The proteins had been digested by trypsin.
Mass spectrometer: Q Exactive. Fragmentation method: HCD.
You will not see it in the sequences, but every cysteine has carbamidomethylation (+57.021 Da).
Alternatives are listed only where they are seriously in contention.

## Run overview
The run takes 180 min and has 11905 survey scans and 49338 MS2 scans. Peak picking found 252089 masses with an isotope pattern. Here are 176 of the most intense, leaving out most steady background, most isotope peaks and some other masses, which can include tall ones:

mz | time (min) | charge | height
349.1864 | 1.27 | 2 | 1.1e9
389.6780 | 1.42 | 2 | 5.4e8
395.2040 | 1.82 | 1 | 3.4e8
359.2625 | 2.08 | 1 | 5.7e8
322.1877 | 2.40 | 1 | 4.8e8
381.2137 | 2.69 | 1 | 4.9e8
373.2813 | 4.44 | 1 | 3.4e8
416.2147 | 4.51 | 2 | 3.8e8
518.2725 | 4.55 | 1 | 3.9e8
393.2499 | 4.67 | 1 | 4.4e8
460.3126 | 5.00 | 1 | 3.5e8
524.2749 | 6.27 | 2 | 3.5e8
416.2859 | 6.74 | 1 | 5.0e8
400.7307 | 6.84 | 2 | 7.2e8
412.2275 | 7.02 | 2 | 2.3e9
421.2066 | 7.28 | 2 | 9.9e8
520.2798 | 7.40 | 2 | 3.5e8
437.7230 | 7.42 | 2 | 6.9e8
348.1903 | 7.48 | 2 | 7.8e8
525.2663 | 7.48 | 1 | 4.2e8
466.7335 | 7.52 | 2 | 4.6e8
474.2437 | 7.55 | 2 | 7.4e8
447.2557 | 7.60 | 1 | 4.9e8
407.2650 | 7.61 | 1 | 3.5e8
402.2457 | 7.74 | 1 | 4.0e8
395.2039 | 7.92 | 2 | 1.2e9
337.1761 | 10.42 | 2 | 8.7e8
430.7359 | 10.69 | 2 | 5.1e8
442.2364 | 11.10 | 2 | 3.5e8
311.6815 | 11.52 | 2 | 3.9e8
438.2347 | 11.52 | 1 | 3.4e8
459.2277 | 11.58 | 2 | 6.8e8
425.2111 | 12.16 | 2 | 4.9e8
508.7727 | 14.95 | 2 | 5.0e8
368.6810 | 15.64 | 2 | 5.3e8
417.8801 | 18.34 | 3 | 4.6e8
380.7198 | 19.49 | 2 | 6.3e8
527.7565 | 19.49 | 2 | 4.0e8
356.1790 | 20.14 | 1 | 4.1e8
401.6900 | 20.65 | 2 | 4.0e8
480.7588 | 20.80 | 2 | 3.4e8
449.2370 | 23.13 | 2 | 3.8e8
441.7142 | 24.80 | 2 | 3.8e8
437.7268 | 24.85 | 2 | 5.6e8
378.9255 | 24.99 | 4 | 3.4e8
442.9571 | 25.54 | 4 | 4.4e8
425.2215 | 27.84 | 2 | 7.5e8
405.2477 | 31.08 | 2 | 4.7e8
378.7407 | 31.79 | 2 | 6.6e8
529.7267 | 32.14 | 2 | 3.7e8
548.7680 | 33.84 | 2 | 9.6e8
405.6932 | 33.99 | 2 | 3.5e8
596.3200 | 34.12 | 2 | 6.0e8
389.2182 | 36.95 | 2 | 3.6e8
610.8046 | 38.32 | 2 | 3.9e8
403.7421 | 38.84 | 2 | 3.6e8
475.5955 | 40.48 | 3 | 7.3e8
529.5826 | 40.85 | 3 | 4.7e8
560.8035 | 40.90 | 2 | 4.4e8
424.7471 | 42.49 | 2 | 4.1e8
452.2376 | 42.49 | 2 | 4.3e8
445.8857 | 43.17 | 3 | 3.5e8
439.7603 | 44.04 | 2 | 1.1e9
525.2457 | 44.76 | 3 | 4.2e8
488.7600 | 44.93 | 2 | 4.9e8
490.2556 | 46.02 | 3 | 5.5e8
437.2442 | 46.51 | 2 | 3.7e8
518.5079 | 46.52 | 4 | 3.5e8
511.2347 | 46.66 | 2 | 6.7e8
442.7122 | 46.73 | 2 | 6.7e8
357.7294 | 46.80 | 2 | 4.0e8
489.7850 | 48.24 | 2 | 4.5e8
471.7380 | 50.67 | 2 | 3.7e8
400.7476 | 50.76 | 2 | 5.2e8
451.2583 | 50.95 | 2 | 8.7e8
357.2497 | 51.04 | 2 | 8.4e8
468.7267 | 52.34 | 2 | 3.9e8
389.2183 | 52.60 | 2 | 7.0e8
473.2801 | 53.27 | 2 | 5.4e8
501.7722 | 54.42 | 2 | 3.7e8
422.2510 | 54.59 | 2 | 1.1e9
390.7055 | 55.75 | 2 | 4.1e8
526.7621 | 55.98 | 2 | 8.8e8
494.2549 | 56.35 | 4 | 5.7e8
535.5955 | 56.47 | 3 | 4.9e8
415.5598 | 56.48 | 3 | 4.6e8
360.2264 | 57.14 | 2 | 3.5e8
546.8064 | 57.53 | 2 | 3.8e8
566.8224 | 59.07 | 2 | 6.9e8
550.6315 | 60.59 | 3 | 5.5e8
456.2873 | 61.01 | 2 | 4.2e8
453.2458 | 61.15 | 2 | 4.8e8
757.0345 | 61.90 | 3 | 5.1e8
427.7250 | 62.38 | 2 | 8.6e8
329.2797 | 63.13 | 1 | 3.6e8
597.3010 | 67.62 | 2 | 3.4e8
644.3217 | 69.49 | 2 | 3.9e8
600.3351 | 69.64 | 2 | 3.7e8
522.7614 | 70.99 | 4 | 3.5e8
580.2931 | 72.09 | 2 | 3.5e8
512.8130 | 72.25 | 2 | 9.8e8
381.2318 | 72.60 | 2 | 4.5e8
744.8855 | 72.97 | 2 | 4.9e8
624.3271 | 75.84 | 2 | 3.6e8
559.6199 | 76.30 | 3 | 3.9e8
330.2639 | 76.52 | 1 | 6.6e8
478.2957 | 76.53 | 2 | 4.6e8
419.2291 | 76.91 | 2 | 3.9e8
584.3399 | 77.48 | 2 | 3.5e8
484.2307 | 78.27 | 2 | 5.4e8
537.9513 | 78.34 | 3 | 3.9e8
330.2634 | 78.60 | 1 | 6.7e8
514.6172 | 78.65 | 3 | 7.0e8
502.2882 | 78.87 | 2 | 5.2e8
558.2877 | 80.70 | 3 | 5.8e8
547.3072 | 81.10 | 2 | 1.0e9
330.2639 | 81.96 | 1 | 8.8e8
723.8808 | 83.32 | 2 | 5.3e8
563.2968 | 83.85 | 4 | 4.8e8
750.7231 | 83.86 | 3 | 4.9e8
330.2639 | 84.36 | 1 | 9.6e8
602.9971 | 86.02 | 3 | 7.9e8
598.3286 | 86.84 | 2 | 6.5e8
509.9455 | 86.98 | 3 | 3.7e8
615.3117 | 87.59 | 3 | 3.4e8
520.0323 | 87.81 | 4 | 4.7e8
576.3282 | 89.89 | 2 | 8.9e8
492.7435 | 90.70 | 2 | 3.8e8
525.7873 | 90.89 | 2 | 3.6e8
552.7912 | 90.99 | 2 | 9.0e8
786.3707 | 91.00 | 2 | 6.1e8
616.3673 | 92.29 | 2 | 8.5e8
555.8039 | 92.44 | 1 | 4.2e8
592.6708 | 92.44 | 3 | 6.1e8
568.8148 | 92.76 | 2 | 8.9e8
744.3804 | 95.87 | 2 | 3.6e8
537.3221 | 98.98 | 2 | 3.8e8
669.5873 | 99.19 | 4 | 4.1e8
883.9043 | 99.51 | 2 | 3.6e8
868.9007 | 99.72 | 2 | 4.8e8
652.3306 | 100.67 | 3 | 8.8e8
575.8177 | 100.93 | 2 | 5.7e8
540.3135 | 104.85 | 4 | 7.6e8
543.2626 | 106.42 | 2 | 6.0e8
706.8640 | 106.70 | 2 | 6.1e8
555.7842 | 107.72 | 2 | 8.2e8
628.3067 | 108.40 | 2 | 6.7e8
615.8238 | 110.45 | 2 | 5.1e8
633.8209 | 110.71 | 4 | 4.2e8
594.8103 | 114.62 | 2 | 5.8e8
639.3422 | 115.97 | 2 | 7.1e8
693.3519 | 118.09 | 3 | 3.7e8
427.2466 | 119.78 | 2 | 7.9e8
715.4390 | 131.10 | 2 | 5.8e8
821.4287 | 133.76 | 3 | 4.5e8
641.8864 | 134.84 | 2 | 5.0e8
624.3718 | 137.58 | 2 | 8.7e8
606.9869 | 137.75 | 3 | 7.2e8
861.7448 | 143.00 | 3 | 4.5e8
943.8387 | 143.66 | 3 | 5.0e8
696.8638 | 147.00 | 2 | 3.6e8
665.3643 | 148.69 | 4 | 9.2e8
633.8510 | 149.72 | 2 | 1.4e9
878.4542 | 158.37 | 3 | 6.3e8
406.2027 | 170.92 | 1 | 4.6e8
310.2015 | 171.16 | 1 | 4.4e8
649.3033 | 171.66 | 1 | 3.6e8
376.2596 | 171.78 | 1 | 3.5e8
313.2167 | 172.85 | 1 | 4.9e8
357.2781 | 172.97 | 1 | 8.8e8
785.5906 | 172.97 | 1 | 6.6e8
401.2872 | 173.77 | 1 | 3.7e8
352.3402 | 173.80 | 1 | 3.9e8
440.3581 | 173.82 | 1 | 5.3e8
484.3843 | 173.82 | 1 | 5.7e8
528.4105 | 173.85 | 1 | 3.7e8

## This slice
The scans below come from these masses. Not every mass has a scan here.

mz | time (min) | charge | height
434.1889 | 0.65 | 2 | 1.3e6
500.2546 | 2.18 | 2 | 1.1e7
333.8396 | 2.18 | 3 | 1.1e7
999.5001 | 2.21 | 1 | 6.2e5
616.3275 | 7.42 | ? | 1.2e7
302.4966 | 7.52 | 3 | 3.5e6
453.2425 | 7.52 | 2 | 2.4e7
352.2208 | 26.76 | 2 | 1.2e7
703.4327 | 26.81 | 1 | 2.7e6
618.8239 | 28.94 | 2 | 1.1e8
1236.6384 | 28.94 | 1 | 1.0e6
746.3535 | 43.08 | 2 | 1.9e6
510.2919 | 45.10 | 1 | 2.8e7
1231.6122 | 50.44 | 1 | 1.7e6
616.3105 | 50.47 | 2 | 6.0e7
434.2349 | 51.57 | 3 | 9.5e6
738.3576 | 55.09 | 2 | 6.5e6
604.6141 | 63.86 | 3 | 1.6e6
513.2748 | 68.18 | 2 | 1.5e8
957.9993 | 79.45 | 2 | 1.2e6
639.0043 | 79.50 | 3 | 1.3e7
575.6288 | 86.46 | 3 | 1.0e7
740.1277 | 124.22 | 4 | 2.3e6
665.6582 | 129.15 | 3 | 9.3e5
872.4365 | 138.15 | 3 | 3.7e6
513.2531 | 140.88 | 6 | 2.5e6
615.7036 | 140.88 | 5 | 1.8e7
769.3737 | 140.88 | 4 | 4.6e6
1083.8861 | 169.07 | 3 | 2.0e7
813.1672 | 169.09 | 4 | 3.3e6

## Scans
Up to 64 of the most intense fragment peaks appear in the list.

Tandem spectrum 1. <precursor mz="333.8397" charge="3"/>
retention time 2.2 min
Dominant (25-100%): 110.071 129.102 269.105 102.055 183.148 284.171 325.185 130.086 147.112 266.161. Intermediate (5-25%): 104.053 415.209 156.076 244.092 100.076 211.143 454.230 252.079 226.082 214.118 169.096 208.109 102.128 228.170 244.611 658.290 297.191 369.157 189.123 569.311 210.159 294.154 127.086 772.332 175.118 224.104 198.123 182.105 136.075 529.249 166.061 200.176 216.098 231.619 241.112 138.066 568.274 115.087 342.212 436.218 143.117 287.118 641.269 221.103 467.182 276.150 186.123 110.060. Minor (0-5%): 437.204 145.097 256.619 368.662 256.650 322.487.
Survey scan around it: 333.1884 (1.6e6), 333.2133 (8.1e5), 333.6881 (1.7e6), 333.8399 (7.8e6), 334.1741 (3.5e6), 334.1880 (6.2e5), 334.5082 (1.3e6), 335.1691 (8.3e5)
Peptide call: KVNENMHK (very high, 99%)
Peak annotations: 110.071 is Imm-H | 129.102 is y1-H2O | 269.105 is internal MH | 102.055 is Imm-E | 284.171 is y2 | 325.185 is b3-NH3 | 130.086 is y1-NH3 | 147.112 is y1 | 266.161 is y2-H2O | 104.053 is Imm-M | 415.209 is y3 | 244.092 is internal NE | 211.143 is b2-NH3 | 454.230 is b4-NH3 | 226.082 is internal NE-H2O | 214.118 is internal VN | 208.109 is y3++ | 228.170 is b2 | 658.290 is y5 | 210.159 is b2-H2O | 772.332 is y6 | 529.249 is y4 | 200.176 is a2 | 216.098 is internal NE-CO | 241.112 is internal MH-CO | 568.274 is b5-NH3 | 342.212 is b3 | 641.269 is y5-NH3 | 186.123 is internal VN-CO | 256.619 is y4-NH3++

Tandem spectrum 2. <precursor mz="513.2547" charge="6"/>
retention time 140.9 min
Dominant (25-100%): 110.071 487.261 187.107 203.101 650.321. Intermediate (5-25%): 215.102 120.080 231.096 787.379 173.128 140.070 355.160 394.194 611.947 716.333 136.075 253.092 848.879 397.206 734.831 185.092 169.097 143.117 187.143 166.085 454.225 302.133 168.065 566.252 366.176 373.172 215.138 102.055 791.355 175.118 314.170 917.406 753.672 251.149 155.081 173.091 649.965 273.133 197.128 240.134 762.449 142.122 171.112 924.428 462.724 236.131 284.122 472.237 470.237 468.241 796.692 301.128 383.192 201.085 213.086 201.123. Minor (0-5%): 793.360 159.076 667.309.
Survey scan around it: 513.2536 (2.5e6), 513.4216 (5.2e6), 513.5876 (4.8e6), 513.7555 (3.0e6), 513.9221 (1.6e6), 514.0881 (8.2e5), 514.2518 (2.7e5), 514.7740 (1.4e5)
Peptide call: VDVASILTEAEIHDIHEFMHHYPQSR (high, 90%)
Peak annotations: 110.071 is Imm-H | 487.261 is y4 | 187.107 is a2 | 203.101 is internal TE-CO | 650.321 is y5 | 215.102 is b2 | 120.080 is Imm-F | 231.096 is internal TE | 787.379 is y6 | 173.128 is internal SI-CO | 394.194 is y6++ | 611.947 is y14+++ | 716.333 is y17+++ | 136.075 is Imm-Y | 253.092 is internal HD | 848.879 is y13++ | 734.831 is y11++ | 143.117 is internal VA-CO | 187.143 is internal LT-CO | 454.225 is b5-H2O | 302.133 is internal TEA | 566.252 is y13+++ | 366.176 is internal IHD | 373.172 is internal DVAS | 215.138 is internal LT | 102.055 is Imm-E | 175.118 is y1 | 314.170 is b3 | 917.406 is y14++ | 251.149 is internal IH | 173.091 is internal EA-CO | 273.133 is internal HY-CO | 197.128 is internal LT-H2O | 171.112 is internal VA | 924.428 is y7 | 462.724 is y7++ | 284.122 is internal TEA-H2O | 472.237 is b5 | 470.237 is y4-NH3 | 301.128 is internal HY | 201.085 is internal EA | 213.086 is internal TE-H2O | 201.123 is internal SI | 159.076 is internal AS

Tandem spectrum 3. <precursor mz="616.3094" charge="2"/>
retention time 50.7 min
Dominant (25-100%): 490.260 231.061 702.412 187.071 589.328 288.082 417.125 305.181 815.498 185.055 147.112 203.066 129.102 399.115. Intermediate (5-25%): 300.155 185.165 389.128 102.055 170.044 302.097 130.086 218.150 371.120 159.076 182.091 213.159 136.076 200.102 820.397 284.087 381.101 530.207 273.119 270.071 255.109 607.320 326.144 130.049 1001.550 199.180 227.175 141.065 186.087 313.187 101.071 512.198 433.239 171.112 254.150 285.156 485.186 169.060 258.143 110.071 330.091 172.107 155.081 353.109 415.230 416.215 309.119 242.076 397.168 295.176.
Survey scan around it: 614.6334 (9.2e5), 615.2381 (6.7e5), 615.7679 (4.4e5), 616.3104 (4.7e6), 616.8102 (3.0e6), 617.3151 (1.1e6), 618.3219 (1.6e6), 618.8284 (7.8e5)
Peptide call: DDGEILVGQSAK (very high, 99%)
Peak annotations: 490.260 is y5 | 231.061 is b2 | 702.412 is y7 | 187.071 is internal GE | 589.328 is y6 | 288.082 is b3 | 417.125 is b4 | 305.181 is y3 | 815.498 is y8 | 147.112 is y1 | 203.066 is a2 | 129.102 is y1-H2O | 399.115 is b4-H2O | 300.155 is internal GEI | 185.165 is internal LV-CO | 389.128 is a4 | 102.055 is Imm-E | 302.097 is internal DGE | 130.086 is y1-NH3 | 218.150 is y2 | 159.076 is internal SA | 213.159 is internal LV | 284.087 is internal DGE-H2O | 530.207 is b5 | 273.119 is internal GQS | 270.071 is b3-H2O | 255.109 is internal GQS-H2O | 1001.550 is y10 | 199.180 is internal IL-CO | 227.175 is internal IL | 141.065 is internal SA-H2O | 186.087 is internal GQ | 101.071 is Imm-Q | 512.198 is b5-H2O | 433.239 is y4 | 285.156 is internal VGQ | 169.060 is internal GE-H2O | 415.230 is y4-H2O | 416.215 is y4-NH3

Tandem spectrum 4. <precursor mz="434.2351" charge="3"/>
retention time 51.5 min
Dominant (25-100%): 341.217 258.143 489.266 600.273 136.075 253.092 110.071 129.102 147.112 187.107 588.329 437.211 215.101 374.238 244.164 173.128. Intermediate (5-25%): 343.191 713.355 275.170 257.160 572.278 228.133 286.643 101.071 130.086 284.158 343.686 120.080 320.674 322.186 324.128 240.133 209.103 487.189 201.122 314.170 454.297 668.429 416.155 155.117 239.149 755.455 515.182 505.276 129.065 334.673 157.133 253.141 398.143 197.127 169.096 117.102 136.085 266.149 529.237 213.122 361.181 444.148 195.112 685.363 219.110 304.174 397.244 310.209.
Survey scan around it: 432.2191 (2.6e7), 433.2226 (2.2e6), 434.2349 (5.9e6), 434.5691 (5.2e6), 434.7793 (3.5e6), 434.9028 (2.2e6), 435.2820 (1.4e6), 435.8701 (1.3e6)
Peptide call: LAHDYIVDVQK (very high, 99%)
Peak annotations: 258.143 is y2-NH3 | 489.266 is y4 | 600.273 is b5 | 136.075 is Imm-Y | 110.071 is Imm-H | 129.102 is y1-H2O | 147.112 is y1 | 588.329 is y5 | 437.211 is b4 | 374.238 is y3 | 713.355 is b6 | 275.170 is y2 | 257.160 is y2-H2O | 572.278 is a5 | 101.071 is Imm-Q | 130.086 is y1-NH3 | 322.186 is b3 | 324.128 is internal AHD | 487.189 is internal AHDY | 314.170 is internal VDV | 416.155 is internal HDY | 157.133 is a2 | 529.237 is internal HDYI | 685.363 is a6 | 219.110 is b4++ | 304.174 is b3-H2O

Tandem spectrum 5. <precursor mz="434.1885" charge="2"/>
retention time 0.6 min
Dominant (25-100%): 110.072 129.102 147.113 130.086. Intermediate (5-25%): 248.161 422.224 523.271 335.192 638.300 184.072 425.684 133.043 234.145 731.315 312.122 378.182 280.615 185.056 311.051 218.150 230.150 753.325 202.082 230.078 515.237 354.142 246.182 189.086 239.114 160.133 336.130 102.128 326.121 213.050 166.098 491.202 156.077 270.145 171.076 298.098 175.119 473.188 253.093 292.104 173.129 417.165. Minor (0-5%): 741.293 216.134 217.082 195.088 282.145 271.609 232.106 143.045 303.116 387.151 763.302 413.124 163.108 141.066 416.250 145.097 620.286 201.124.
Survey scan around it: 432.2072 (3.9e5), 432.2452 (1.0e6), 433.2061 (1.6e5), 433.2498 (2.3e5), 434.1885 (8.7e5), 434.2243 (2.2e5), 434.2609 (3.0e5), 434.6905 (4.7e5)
Peptide call: NDDTSSTK (very high, 99%)
Peak annotations: 129.102 is y1-H2O | 147.113 is y1 | 130.086 is y1-NH3 | 248.161 is y2 | 422.224 is y4 | 523.271 is y5 | 335.192 is y3 | 638.300 is y6 | 230.150 is y2-H2O | 753.325 is y7 | 202.082 is a2 | 230.078 is b2 | 213.050 is b2-NH3 | 620.286 is y6-H2O

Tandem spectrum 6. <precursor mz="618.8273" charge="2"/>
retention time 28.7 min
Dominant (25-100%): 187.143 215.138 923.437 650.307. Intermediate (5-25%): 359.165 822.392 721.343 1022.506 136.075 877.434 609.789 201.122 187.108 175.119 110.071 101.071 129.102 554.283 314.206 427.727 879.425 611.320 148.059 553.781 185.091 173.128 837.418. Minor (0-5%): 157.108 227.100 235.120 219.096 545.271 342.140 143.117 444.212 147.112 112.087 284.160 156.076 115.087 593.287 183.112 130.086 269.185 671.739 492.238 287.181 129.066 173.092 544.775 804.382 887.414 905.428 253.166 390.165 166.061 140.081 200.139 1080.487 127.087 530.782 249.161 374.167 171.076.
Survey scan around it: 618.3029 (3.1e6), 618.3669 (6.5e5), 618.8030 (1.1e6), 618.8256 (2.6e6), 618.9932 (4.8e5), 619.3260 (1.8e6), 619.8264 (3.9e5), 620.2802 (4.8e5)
Peptide call: TLVTTAGTTSER (very high, 99%)
Peak annotations: 187.143 is a2 | 215.138 is b2 | 923.437 is y9 | 650.307 is y6 | 822.392 is y8 | 721.343 is y7 | 1022.506 is y10 | 201.122 is internal VT | 175.119 is y1 | 101.071 is internal AG-CO | 314.206 is b3 | 173.128 is internal VT-CO | 157.108 is y1-H2O | 112.087 is Imm-R-NH3 | 593.287 is y5 | 183.112 is internal VT-H2O | 492.238 is y4 | 129.066 is internal AG | 173.092 is internal TA | 804.382 is y8-H2O | 905.428 is y9-H2O | 374.167 is y3-NH3

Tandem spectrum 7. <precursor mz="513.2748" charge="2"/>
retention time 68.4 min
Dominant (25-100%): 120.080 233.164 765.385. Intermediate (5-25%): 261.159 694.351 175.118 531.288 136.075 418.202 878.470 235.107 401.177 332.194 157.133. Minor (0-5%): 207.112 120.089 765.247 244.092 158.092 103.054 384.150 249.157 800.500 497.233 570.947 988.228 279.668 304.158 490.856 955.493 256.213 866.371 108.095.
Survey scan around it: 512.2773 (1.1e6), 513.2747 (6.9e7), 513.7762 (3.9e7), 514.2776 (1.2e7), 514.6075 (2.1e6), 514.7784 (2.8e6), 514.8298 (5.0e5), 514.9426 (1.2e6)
Peptide call: FLAYINER (very high, 99%)
Peak annotations: 120.080 is Imm-F | 233.164 is a2 | 765.385 is y6 | 261.159 is b2 | 694.351 is y5 | 175.118 is y1 | 531.288 is y4 | 136.075 is Imm-Y | 418.202 is y3 | 878.470 is y7 | 235.107 is internal AY | 401.177 is y3-NH3 | 332.194 is b3 | 207.112 is internal AY-CO | 244.092 is internal NE | 158.092 is y1-NH3 | 304.158 is y2

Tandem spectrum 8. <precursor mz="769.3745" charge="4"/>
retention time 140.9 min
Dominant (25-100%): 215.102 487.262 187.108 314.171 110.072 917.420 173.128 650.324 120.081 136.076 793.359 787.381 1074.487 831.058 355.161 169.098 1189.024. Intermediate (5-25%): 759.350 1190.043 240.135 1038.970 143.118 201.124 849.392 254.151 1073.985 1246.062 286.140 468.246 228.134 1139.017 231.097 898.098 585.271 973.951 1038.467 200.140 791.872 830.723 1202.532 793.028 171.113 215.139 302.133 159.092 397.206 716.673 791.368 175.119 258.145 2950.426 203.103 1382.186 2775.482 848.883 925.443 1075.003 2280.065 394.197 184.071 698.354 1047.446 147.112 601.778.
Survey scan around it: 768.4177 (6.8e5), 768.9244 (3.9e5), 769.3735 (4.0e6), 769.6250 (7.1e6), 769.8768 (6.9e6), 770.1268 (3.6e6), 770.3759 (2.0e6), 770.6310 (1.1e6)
The same neutral mass as scan 2, at another charge and at about the same time. Recurring here: scan 2's b3, y1, y4, y5, y6, y6++, y13++ and y14++.
Peptide call: VDVASILTEAEIHDIHEFMHHYPQSR (very high, 99%)
Peak annotations: 215.102 is b2 | 487.262 is y4 | 187.108 is a2 | 314.171 is b3 | 110.072 is Imm-H | 917.420 is y14++ | 173.128 is internal SI-CO | 650.324 is y5 | 120.081 is Imm-F | 136.076 is Imm-Y | 793.359 is y19+++ isotope | 787.381 is y6 | 1074.487 is y17++ isotope | 831.058 is y20+++ isotope | 1189.024 is y19++ | 759.350 is y18+++ | 240.135 is internal VAS-H2O | 1038.970 is y16++ isotope | 143.118 is internal VA-CO | 201.124 is internal SI | 849.392 is y13++ isotope | 1073.985 is y17++ | 286.140 is internal DVA | 231.097 is internal TE | 973.951 is y15++ | 1038.467 is y16++ | 791.872 is y12++ isotope | 830.723 is y20+++ | 1202.532 is y9 | 793.028 is y19+++ | 171.113 is internal VA | 215.139 is internal LT | 302.133 is internal TEA | 791.368 is y12++ | 175.119 is y1 | 258.145 is internal VAS | 203.103 is internal TE-CO | 848.883 is y13++ | 394.197 is y6++ | 601.778 is y9++

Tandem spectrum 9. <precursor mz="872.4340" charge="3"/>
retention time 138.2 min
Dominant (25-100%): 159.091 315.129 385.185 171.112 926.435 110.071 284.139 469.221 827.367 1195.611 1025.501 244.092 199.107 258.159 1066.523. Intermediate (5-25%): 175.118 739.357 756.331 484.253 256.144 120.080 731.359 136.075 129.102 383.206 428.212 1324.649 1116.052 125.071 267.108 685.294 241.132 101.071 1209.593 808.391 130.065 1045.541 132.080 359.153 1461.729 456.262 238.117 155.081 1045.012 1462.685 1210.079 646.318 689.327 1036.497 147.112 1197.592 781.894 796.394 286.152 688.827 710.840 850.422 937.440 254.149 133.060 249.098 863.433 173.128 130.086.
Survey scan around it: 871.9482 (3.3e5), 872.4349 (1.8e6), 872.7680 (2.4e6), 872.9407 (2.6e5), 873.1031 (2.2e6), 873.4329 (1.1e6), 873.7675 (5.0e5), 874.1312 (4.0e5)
Peptide call: TPWVTEQLAQHEGIVVAATDYMR (very high, 99%)
Peak annotations: 159.091 is Imm-W | 385.185 is b3 | 171.112 is a2 | 926.435 is y8 | 110.071 is Imm-H | 284.139 is internal PW | 469.221 is y3 | 827.367 is y7 | 1195.611 is y11 | 1025.501 is y9 | 199.107 is b2 | 258.159 is internal WV-CO | 1066.523 is y19++ | 175.118 is y1 | 739.357 is b13++ | 756.331 is y6 | 484.253 is b4 | 256.144 is internal PW-CO | 731.359 is y13++ | 136.075 is Imm-Y | 383.206 is internal PWV | 1324.649 is y12 | 1116.052 is y20++ | 267.108 is internal HE | 685.294 is y5 | 101.071 is Imm-Q | 359.153 is internal TEQ | 646.318 is b11++ | 286.152 is internal WV | 710.840 is b12++ | 249.098 is internal HE-H2O

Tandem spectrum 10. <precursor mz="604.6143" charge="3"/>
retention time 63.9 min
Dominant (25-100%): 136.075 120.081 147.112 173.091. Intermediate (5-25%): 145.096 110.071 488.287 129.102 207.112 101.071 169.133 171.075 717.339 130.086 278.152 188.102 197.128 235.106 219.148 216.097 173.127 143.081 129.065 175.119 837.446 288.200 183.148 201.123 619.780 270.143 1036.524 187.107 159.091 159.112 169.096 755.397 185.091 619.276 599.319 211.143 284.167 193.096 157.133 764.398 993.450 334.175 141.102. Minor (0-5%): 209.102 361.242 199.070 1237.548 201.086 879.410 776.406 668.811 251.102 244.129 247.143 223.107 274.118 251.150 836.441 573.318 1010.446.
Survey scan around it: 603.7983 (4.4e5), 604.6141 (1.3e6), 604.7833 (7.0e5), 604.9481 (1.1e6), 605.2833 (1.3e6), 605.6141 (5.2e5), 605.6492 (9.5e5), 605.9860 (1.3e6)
Peptide call: KIFGELDASHDSWLR plus a calcium ion in place of two protons (+37.947 Da), site not determined (very low, 15%); QSPNMRENYSFYFK with an M+1 precursor (very low, 10%)
Peak annotations (first sequence): 120.081 is Imm-F | 110.071 is Imm-H | 175.119 is y1 | 288.200 is y2 | 619.780 is y10++ isotope | 159.091 is Imm-W | 619.276 is y10++ | 1237.548 is y10

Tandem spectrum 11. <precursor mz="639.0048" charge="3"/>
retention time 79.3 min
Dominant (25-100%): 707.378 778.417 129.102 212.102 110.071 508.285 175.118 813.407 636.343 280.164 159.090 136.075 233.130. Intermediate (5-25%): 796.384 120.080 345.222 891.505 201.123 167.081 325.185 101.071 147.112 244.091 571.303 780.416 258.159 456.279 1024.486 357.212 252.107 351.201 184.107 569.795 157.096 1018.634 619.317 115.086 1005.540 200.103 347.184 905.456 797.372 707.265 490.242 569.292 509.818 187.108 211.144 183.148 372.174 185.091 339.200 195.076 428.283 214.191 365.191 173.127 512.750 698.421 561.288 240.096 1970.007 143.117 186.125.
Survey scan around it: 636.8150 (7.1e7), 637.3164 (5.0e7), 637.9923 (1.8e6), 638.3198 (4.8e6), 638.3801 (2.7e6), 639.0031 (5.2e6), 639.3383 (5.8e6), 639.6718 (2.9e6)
Peptide call: KIDVDQNPNLAAQYGIR (very high, 99%)
Peak annotations: 707.378 is y6 | 778.417 is y7 | 212.102 is internal NP | 508.285 is y4 | 175.118 is y1 | 813.407 is b7 | 636.343 is y5 | 136.075 is Imm-Y | 796.384 is b7-NH3 | 345.222 is y3 | 891.505 is y8 | 325.185 is internal PNL | 101.071 is Imm-Q | 244.091 is internal DQ | 571.303 is b5 | 456.279 is b4 | 1024.486 is b9 | 357.212 is b3 | 184.107 is internal NP-CO | 569.795 is b10++ isotope | 619.317 is y5-NH3 | 1005.540 is y9 | 200.103 is internal AQ | 569.292 is b10++ | 339.200 is b3-H2O | 428.283 is a4 | 214.191 is a2 | 512.750 is b9++

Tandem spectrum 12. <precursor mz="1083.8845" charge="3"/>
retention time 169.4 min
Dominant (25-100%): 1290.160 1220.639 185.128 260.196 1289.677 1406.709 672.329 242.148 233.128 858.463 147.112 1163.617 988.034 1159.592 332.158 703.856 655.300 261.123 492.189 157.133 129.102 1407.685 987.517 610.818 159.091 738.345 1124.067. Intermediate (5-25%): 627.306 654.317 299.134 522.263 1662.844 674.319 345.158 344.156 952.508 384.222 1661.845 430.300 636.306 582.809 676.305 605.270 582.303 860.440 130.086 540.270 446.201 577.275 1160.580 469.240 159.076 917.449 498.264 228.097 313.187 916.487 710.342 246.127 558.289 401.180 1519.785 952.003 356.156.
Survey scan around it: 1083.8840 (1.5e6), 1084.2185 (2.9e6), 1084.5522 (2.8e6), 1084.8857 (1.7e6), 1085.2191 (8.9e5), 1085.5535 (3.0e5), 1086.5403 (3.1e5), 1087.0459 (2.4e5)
Peptide call: LAGSTGANPYACIAAGIAALWGPAHGGANEAVLK (very high, 99%)
Peak annotations: 1220.639 is y13 | 185.128 is b2 | 260.196 is y2 | 1289.677 is y26++ | 1406.709 is y14 | 672.329 is b8 | 242.148 is b3 | 233.128 is internal PY-CO | 858.463 is y9 | 147.112 is y1 | 1163.617 is y12 | 1159.592 is y24++ | 332.158 is internal PYA | 703.856 is y14++ | 655.300 is b8-NH3 | 261.123 is internal PY | 492.189 is internal PYAC | 157.133 is a2 | 129.102 is y1-H2O | 987.517 is y21++ | 610.818 is y13++ | 159.091 is Imm-W | 1124.067 is y23++ | 654.317 is b8-H2O | 1662.844 is y17 isotope | 345.158 is internal ACI | 344.156 is internal TGAN | 952.508 is y20++ isotope | 1661.845 is y17 | 430.300 is y4 | 582.809 is y12++ isotope | 676.305 is internal PYACIA | 605.270 is internal PYACI | 582.303 is y12++ | 130.086 is y1-NH3 | 540.270 is b7-H2O | 446.201 is internal ANPY | 469.240 is b6-H2O | 159.076 is internal TG | 498.264 is y10++ | 313.187 is internal IAAG | 916.487 is y19++ | 558.289 is b7 | 1519.785 is y15 | 952.003 is y20++

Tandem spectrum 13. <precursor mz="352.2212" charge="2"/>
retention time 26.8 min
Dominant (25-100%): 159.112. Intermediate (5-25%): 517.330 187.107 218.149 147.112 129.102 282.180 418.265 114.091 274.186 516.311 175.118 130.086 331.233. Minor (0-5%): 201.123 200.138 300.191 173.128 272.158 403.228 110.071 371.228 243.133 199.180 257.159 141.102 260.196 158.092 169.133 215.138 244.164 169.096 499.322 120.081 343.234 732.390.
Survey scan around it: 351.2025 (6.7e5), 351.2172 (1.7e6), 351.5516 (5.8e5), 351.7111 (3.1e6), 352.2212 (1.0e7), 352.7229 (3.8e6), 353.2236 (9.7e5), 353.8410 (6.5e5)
Peptide call: SVVSLAK (high, 90%)
Peak annotations: 159.112 is a2 | 517.330 is y5 | 187.107 is b2 | 218.149 is y2 | 147.112 is y1 | 129.102 is y1-H2O | 418.265 is y4 | 130.086 is y1-NH3 | 331.233 is y3 | 201.123 is y2-NH3 | 200.138 is y2-H2O | 300.191 is y6-NH3++ | 272.158 is internal SLA | 371.228 is internal VSLA | 169.096 is b2-H2O | 499.322 is y5-H2O

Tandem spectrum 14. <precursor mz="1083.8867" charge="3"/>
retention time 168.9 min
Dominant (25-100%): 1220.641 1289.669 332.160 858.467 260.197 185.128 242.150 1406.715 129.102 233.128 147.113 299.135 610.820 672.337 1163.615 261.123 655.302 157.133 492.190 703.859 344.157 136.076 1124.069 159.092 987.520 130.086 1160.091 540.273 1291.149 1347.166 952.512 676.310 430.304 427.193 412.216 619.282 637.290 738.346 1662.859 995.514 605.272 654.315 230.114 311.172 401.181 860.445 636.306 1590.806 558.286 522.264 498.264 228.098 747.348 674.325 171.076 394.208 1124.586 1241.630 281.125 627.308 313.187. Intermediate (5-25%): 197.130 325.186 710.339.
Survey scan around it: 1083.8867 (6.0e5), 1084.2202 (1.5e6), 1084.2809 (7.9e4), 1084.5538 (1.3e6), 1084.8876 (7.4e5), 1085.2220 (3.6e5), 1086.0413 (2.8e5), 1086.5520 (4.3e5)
Same precursor as scan 12. The peaks in common include that scan's y12, y13, y13++, y14, y14++, y21++, y23++ and y26++.
Peptide call: LAGSTGANPYACIAAGIAALWGPAHGGANEAVLK (high, 90%)
Peak annotations: 1220.641 is y13 | 1289.669 is y26++ | 332.160 is internal PYA | 858.467 is y9 | 260.197 is y2 | 185.128 is b2 | 242.150 is b3 | 1406.715 is y14 | 129.102 is y1-H2O | 233.128 is internal PY-CO | 147.113 is y1 | 610.820 is y13++ | 672.337 is b8 | 1163.615 is y12 | 261.123 is internal PY | 655.302 is b8-NH3 | 157.133 is a2 | 492.190 is internal PYAC | 703.859 is y14++ | 344.157 is internal TGAN | 136.076 is Imm-Y | 1124.069 is y23++ | 159.092 is Imm-W | 987.520 is y21++ | 130.086 is y1-NH3 | 540.273 is b7-H2O | 676.310 is internal PYACIA | 430.304 is y4 | 412.216 is b5-H2O | 995.514 is y10 | 605.272 is internal PYACI | 654.315 is b8-H2O | 230.114 is internal TGA | 311.172 is b4-H2O | 558.286 is b7 | 498.264 is y10++ | 313.187 is internal IAAG

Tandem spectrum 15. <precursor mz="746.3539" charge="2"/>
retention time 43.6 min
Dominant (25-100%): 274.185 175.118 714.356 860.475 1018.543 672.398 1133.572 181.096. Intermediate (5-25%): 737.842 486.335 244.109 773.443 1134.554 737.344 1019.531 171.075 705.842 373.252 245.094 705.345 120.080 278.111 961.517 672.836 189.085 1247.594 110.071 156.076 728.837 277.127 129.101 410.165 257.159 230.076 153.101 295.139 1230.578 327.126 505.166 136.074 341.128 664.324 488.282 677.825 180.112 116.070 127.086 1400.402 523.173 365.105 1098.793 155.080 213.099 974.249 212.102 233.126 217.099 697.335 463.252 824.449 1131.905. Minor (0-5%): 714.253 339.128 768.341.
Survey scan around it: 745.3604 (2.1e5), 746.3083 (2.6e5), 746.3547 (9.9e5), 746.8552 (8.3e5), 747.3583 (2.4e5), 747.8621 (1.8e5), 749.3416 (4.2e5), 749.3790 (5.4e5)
Peptide call: M[+15.9949]PNDGTSTGEIVVR (very high, 99%)
Peak annotations: 274.185 is y2 | 175.118 is y1 | 714.356 is parent-CH4SO++ | 860.475 is y8 | 1018.543 is y10 | 672.398 is y6 | 1133.572 is y11 | 181.096 is b2-CH4SO | 737.842 is parent-NH3++ | 486.335 is y4 | 773.443 is y7 | 737.344 is parent-H2O++ | 171.075 is internal TS-H2O | 373.252 is y3 | 245.094 is b2 | 961.517 is y9 | 672.836 is y13++ | 189.085 is internal TS | 410.165 is b4-CH4SO | 257.159 is y2-NH3 | 230.076 is internal ND | 295.139 is b3-CH4SO | 1230.578 is y12-NH3 | 327.126 is internal PND | 341.128 is b3-H2O | 664.324 is y13-NH3++ | 212.102 is internal PN | 217.099 is a2

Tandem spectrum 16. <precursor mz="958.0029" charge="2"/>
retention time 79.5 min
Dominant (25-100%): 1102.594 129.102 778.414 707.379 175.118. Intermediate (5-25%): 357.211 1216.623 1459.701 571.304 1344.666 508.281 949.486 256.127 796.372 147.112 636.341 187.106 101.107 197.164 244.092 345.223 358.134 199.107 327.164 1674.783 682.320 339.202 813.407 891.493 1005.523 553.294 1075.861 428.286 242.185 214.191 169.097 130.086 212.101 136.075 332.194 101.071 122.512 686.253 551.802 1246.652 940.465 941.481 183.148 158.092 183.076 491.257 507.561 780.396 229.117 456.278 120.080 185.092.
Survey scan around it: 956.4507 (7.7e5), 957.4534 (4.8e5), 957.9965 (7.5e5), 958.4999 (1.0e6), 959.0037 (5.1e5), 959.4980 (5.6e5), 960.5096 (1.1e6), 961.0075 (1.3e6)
Same neutral mass as scan 11, in a different charge state and at about the same time. Recurring here: scan 11's b7, y1, y3, y4, y5, y6, y7 and y8.
Peptide call: KIDVDQNPNLAAQYGIR (very high, 99%)
Peak annotations: 1102.594 is y10 | 778.414 is y7 | 707.379 is y6 | 175.118 is y1 | 357.211 is b3 | 1216.623 is y11 | 1459.701 is y13 | 571.304 is b5 | 508.281 is y4 | 949.486 is parent-NH3++ | 796.372 is b7-NH3 | 636.341 is y5 | 101.107 is a1 | 244.092 is internal DQ | 345.223 is y3 | 358.134 is internal DQN | 339.202 is b3-H2O | 813.407 is b7 | 891.493 is y8 | 553.294 is b5-H2O | 428.286 is a4 | 242.185 is b2 | 214.191 is a2 | 212.101 is internal NP | 136.075 is Imm-Y | 101.071 is Imm-Q | 551.802 is y10++ | 158.092 is y1-NH3 | 491.257 is y4-NH3 | 229.117 is internal ID | 456.278 is b4

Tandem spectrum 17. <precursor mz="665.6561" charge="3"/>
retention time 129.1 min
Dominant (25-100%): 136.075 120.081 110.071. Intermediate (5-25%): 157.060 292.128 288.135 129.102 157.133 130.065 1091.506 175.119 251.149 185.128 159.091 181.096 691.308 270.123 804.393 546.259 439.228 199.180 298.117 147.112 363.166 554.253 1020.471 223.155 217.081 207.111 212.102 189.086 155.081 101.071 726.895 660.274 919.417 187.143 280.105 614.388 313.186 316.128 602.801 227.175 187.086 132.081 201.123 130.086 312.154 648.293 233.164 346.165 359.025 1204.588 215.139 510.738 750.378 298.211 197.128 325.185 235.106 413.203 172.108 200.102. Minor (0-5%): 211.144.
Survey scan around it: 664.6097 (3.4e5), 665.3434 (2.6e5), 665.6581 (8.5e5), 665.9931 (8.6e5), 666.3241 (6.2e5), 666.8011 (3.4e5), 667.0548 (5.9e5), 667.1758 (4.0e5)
Peptide call: EWYQALLATDLHDTYR (very high, 99%)
Peak annotations: 136.075 is Imm-Y | 110.071 is Imm-H | 292.128 is internal YQ | 288.135 is a2 | 157.133 is internal AL-CO | 1091.506 is y9 | 175.119 is y1 | 251.149 is internal LH | 185.128 is internal AL | 159.091 is Imm-W | 691.308 is y5 | 804.393 is y6 | 546.259 is y9++ | 439.228 is y3 | 199.180 is internal LL-CO | 298.117 is b2-H2O | 363.166 is internal YQA | 554.253 is y4 | 1020.471 is y8 | 223.155 is internal LH-CO | 217.081 is internal TD | 189.086 is internal TD-CO | 101.071 is Imm-Q | 660.274 is b5-H2O | 919.417 is y7 | 313.186 is internal QAL | 316.128 is b2 | 602.801 is y10++ | 227.175 is internal LL | 346.165 is y5++ | 1204.588 is y10 | 510.738 is y8++ | 750.378 is y13-NH3++ | 298.211 is internal ALL | 172.108 is internal QA-CO | 200.102 is internal QA

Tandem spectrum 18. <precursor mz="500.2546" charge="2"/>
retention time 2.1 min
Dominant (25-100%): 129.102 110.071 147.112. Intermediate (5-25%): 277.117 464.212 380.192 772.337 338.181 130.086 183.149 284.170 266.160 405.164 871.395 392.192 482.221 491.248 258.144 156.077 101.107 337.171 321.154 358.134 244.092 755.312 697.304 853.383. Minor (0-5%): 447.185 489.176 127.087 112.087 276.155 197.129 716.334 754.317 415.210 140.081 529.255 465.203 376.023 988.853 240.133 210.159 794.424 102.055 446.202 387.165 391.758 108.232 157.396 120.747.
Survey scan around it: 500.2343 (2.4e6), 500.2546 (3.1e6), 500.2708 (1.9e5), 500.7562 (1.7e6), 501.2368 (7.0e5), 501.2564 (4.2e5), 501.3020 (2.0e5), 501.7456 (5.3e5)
The same neutral mass as scan 1, at another charge and at about the same time. Recurring here: scan 1's y1, y2, y3, y4 and y6.
Peptide call: KVNENMHK (very high, 99%)
Peak annotations: 129.102 is y1-H2O | 110.071 is Imm-H | 147.112 is y1 | 772.337 is y6 | 130.086 is y1-NH3 | 284.170 is y2 | 266.160 is y2-H2O | 871.395 is y7 | 491.248 is parent-H2O++ | 101.107 is a1 | 358.134 is internal NEN | 755.312 is y6-NH3 | 853.383 is b7 | 489.176 is internal NENM | 716.334 is b6 | 754.317 is y6-H2O | 415.210 is y3 | 529.255 is y4 | 210.159 is b2-H2O | 102.055 is Imm-E

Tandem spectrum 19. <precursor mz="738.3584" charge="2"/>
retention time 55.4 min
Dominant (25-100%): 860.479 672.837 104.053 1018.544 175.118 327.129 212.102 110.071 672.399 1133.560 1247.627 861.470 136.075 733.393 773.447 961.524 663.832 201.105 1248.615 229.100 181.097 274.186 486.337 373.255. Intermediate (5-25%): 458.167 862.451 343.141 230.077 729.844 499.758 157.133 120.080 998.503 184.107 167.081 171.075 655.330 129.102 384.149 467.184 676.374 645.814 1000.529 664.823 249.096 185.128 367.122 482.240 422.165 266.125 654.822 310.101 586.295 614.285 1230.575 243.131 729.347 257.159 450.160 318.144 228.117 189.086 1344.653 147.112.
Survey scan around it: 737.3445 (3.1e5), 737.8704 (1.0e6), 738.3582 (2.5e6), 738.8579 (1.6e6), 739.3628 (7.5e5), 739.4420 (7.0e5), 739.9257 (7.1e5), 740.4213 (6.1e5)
Relative to scan 15, this peptide measures about 15.99 Da lighter. The peaks in common include scan 15's y3, y4, y6, y7, y8, y9, y10 and y13++. Shifted by that mass: scan 15's b2 to 229.100.
Peptide call: MPNDGTSTGEIVVR (very high, 99%)
Peak annotations: 860.479 is y8 | 672.837 is y13++ | 104.053 is Imm-M | 1018.544 is y10 | 175.118 is y1 | 327.129 is internal PND | 212.102 is internal PN | 672.399 is y6 | 1247.627 is y12 | 773.447 is y7 | 961.524 is y9 | 663.832 is y13-H2O++ | 201.105 is a2 | 229.100 is b2 | 274.186 is y2 | 486.337 is y4 | 373.255 is y3 | 458.167 is b4 | 343.141 is b3 | 230.077 is internal ND | 729.844 is parent-NH3++ | 184.107 is internal PN-CO | 171.075 is internal TS-H2O | 384.149 is internal PNDG | 1000.529 is y10-H2O | 1230.575 is y12-NH3 | 243.131 is internal EI | 729.347 is parent-H2O++ | 257.159 is y2-NH3 | 189.086 is internal TS | 1344.653 is y13

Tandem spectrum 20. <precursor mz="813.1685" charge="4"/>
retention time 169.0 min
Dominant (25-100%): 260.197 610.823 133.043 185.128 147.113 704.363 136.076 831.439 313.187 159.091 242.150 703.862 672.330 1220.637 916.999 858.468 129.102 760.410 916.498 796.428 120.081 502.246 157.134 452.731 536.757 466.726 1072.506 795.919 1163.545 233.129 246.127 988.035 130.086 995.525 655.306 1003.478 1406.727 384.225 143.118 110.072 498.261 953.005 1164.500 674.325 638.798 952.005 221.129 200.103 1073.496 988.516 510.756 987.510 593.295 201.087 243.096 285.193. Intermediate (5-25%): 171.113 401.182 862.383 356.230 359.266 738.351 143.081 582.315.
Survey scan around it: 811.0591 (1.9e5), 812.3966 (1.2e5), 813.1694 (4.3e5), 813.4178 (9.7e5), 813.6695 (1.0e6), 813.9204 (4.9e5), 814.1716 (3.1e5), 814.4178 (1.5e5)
The same neutral mass as scan 14, at another charge and at about the same time. The peaks in common include scan 14's y2, y9, y10, y10++, y13, y13++, y14 and y14++.
Peptide call: LAGSTGANPYACIAAGIAALWGPAHGGANEAVLK (very high, 99%)
Peak annotations: 260.197 is y2 | 610.823 is y13++ | 133.043 is Imm-C(cam) | 185.128 is b2 | 147.113 is y1 | 704.363 is y14++ isotope | 136.076 is Imm-Y | 831.439 is y17++ | 313.187 is internal IAAG | 159.091 is Imm-W | 242.150 is b3 | 703.862 is y14++ | 672.330 is b8 | 1220.637 is y13 | 916.999 is y19++ isotope | 858.468 is y9 | 129.102 is y1-H2O | 760.410 is y15++ | 916.498 is y19++ | 796.428 is y16++ isotope | 157.134 is a2 | 795.919 is y16++ | 130.086 is y1-NH3 | 995.525 is y10 | 655.306 is b8-NH3 | 1003.478 is b11 | 1406.727 is y14 | 143.118 is internal GI-CO | 110.072 is Imm-H | 498.261 is y10++ | 952.005 is y20++ | 200.103 is internal AAG | 201.087 is internal EA | 171.113 is internal GI | 359.266 is y3 | 143.081 is internal AA | 582.315 is y12++

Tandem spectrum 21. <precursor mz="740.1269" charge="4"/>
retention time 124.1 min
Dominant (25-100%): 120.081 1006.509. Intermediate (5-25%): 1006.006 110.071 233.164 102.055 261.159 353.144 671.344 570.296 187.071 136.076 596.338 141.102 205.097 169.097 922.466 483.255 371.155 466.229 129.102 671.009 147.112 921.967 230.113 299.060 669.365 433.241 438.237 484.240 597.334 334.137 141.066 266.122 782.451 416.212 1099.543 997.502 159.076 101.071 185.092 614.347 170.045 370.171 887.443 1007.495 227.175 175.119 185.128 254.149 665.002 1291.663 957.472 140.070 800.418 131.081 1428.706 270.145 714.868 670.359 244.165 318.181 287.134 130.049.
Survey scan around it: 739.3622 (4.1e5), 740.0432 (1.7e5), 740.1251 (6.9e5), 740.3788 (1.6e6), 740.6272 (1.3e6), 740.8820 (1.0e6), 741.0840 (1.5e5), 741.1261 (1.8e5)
Peptide call: QTGTILFGEPATNAQHSFFQLVHQGTK (very high, 99%)
Peak annotations: 120.081 is Imm-F | 1006.509 is y18++ isotope | 1006.006 is y18++ | 110.071 is Imm-H | 233.164 is internal LF-CO | 102.055 is Imm-E | 261.159 is internal LF | 671.344 is y18+++ isotope | 570.296 is y5 | 187.071 is internal GE | 596.338 is b6-H2O | 141.102 is internal PA-CO | 205.097 is internal FG | 169.097 is internal PA | 922.466 is y16++ isotope | 483.255 is b5-H2O | 371.155 is b4-NH3 | 129.102 is y1-H2O | 671.009 is y18+++ | 147.112 is y1 | 921.967 is y16++ | 230.113 is b2 | 669.365 is y6 | 433.241 is y4 | 484.240 is b5-NH3 | 334.137 is internal FGE | 141.066 is internal TG-H2O | 266.122 is internal QH | 782.451 is y7 | 416.212 is y4-NH3 | 997.502 is y18-NH3++ | 159.076 is internal TG | 101.071 is a1 | 614.347 is b6 | 370.171 is b4-H2O | 227.175 is internal IL | 1291.663 is y11 | 957.472 is y17++ | 800.418 is b8-H2O | 131.081 is internal TG-CO | 270.145 is internal PAT | 714.868 is y12++ | 318.181 is internal LFG | 287.134 is b3

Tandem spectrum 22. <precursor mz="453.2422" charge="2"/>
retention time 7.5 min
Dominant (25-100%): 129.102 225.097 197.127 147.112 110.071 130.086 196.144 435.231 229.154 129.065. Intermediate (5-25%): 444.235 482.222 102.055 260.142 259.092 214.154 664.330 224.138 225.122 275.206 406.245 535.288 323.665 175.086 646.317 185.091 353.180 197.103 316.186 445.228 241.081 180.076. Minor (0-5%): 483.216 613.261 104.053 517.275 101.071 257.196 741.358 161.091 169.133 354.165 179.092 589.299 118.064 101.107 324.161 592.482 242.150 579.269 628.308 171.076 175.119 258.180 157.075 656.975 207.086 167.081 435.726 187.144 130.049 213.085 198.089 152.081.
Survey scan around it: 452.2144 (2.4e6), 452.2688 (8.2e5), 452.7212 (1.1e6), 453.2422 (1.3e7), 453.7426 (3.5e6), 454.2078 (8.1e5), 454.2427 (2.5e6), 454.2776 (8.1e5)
Peptide call: QIEEMKK (high, 95%)
Peak annotations: 129.102 is y1-H2O | 147.112 is y1 | 130.086 is y1-NH3 | 444.235 is parent-H2O++ | 482.222 is b4-H2O | 102.055 is Imm-E | 214.154 is a2 | 664.330 is y5 | 224.138 is b2-H2O | 225.122 is b2-NH3 | 275.206 is y2 | 406.245 is y3 | 535.288 is y4 | 323.665 is y5-H2O++ | 646.317 is y5-H2O | 353.180 is b3-H2O | 613.261 is b5-H2O | 104.053 is Imm-M | 517.275 is y4-H2O | 101.071 is a1 | 257.196 is y2-H2O | 741.358 is b6-H2O | 354.165 is b3-NH3 | 101.107 is Imm-K | 242.150 is b2 | 258.180 is y2-NH3

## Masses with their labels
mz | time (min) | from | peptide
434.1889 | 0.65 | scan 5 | NDDTSSTK
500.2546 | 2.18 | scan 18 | KVNENMHK
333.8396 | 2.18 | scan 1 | KVNENMHK
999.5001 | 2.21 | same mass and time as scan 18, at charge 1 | KVNENMHK
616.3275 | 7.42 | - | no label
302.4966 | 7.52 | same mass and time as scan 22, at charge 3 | QIEEMKK
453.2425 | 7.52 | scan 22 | QIEEMKK
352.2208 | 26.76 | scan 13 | SVVSLAK
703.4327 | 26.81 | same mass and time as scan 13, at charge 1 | SVVSLAK
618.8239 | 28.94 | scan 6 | TLVTTAGTTSER
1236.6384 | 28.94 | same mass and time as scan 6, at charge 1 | TLVTTAGTTSER
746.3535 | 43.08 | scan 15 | M[+15.9949]PNDGTSTGEIVVR
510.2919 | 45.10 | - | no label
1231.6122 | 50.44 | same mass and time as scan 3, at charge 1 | DDGEILVGQSAK
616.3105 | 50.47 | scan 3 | DDGEILVGQSAK
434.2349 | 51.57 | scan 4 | LAHDYIVDVQK
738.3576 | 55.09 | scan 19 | MPNDGTSTGEIVVR
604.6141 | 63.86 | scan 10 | KIFGELDASHDSWLR and a calcium ion in place of two protons (+37.947 Da), position not fixed by the fragments (only a guess)
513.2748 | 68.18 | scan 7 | FLAYINER
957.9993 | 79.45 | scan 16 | KIDVDQNPNLAAQYGIR
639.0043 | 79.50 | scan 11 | KIDVDQNPNLAAQYGIR
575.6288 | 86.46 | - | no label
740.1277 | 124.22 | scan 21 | QTGTILFGEPATNAQHSFFQLVHQGTK
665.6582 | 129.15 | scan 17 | EWYQALLATDLHDTYR
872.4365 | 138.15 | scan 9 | TPWVTEQLAQHEGIVVAATDYMR
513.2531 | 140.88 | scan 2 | VDVASILTEAEIHDIHEFMHHYPQSR
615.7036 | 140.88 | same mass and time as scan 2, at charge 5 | VDVASILTEAEIHDIHEFMHHYPQSR
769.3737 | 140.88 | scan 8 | VDVASILTEAEIHDIHEFMHHYPQSR
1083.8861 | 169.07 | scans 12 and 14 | LAGSTGANPYACIAAGIAALWGPAHGGANEAVLK
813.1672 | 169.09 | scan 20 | LAGSTGANPYACIAAGIAALWGPAHGGANEAVLK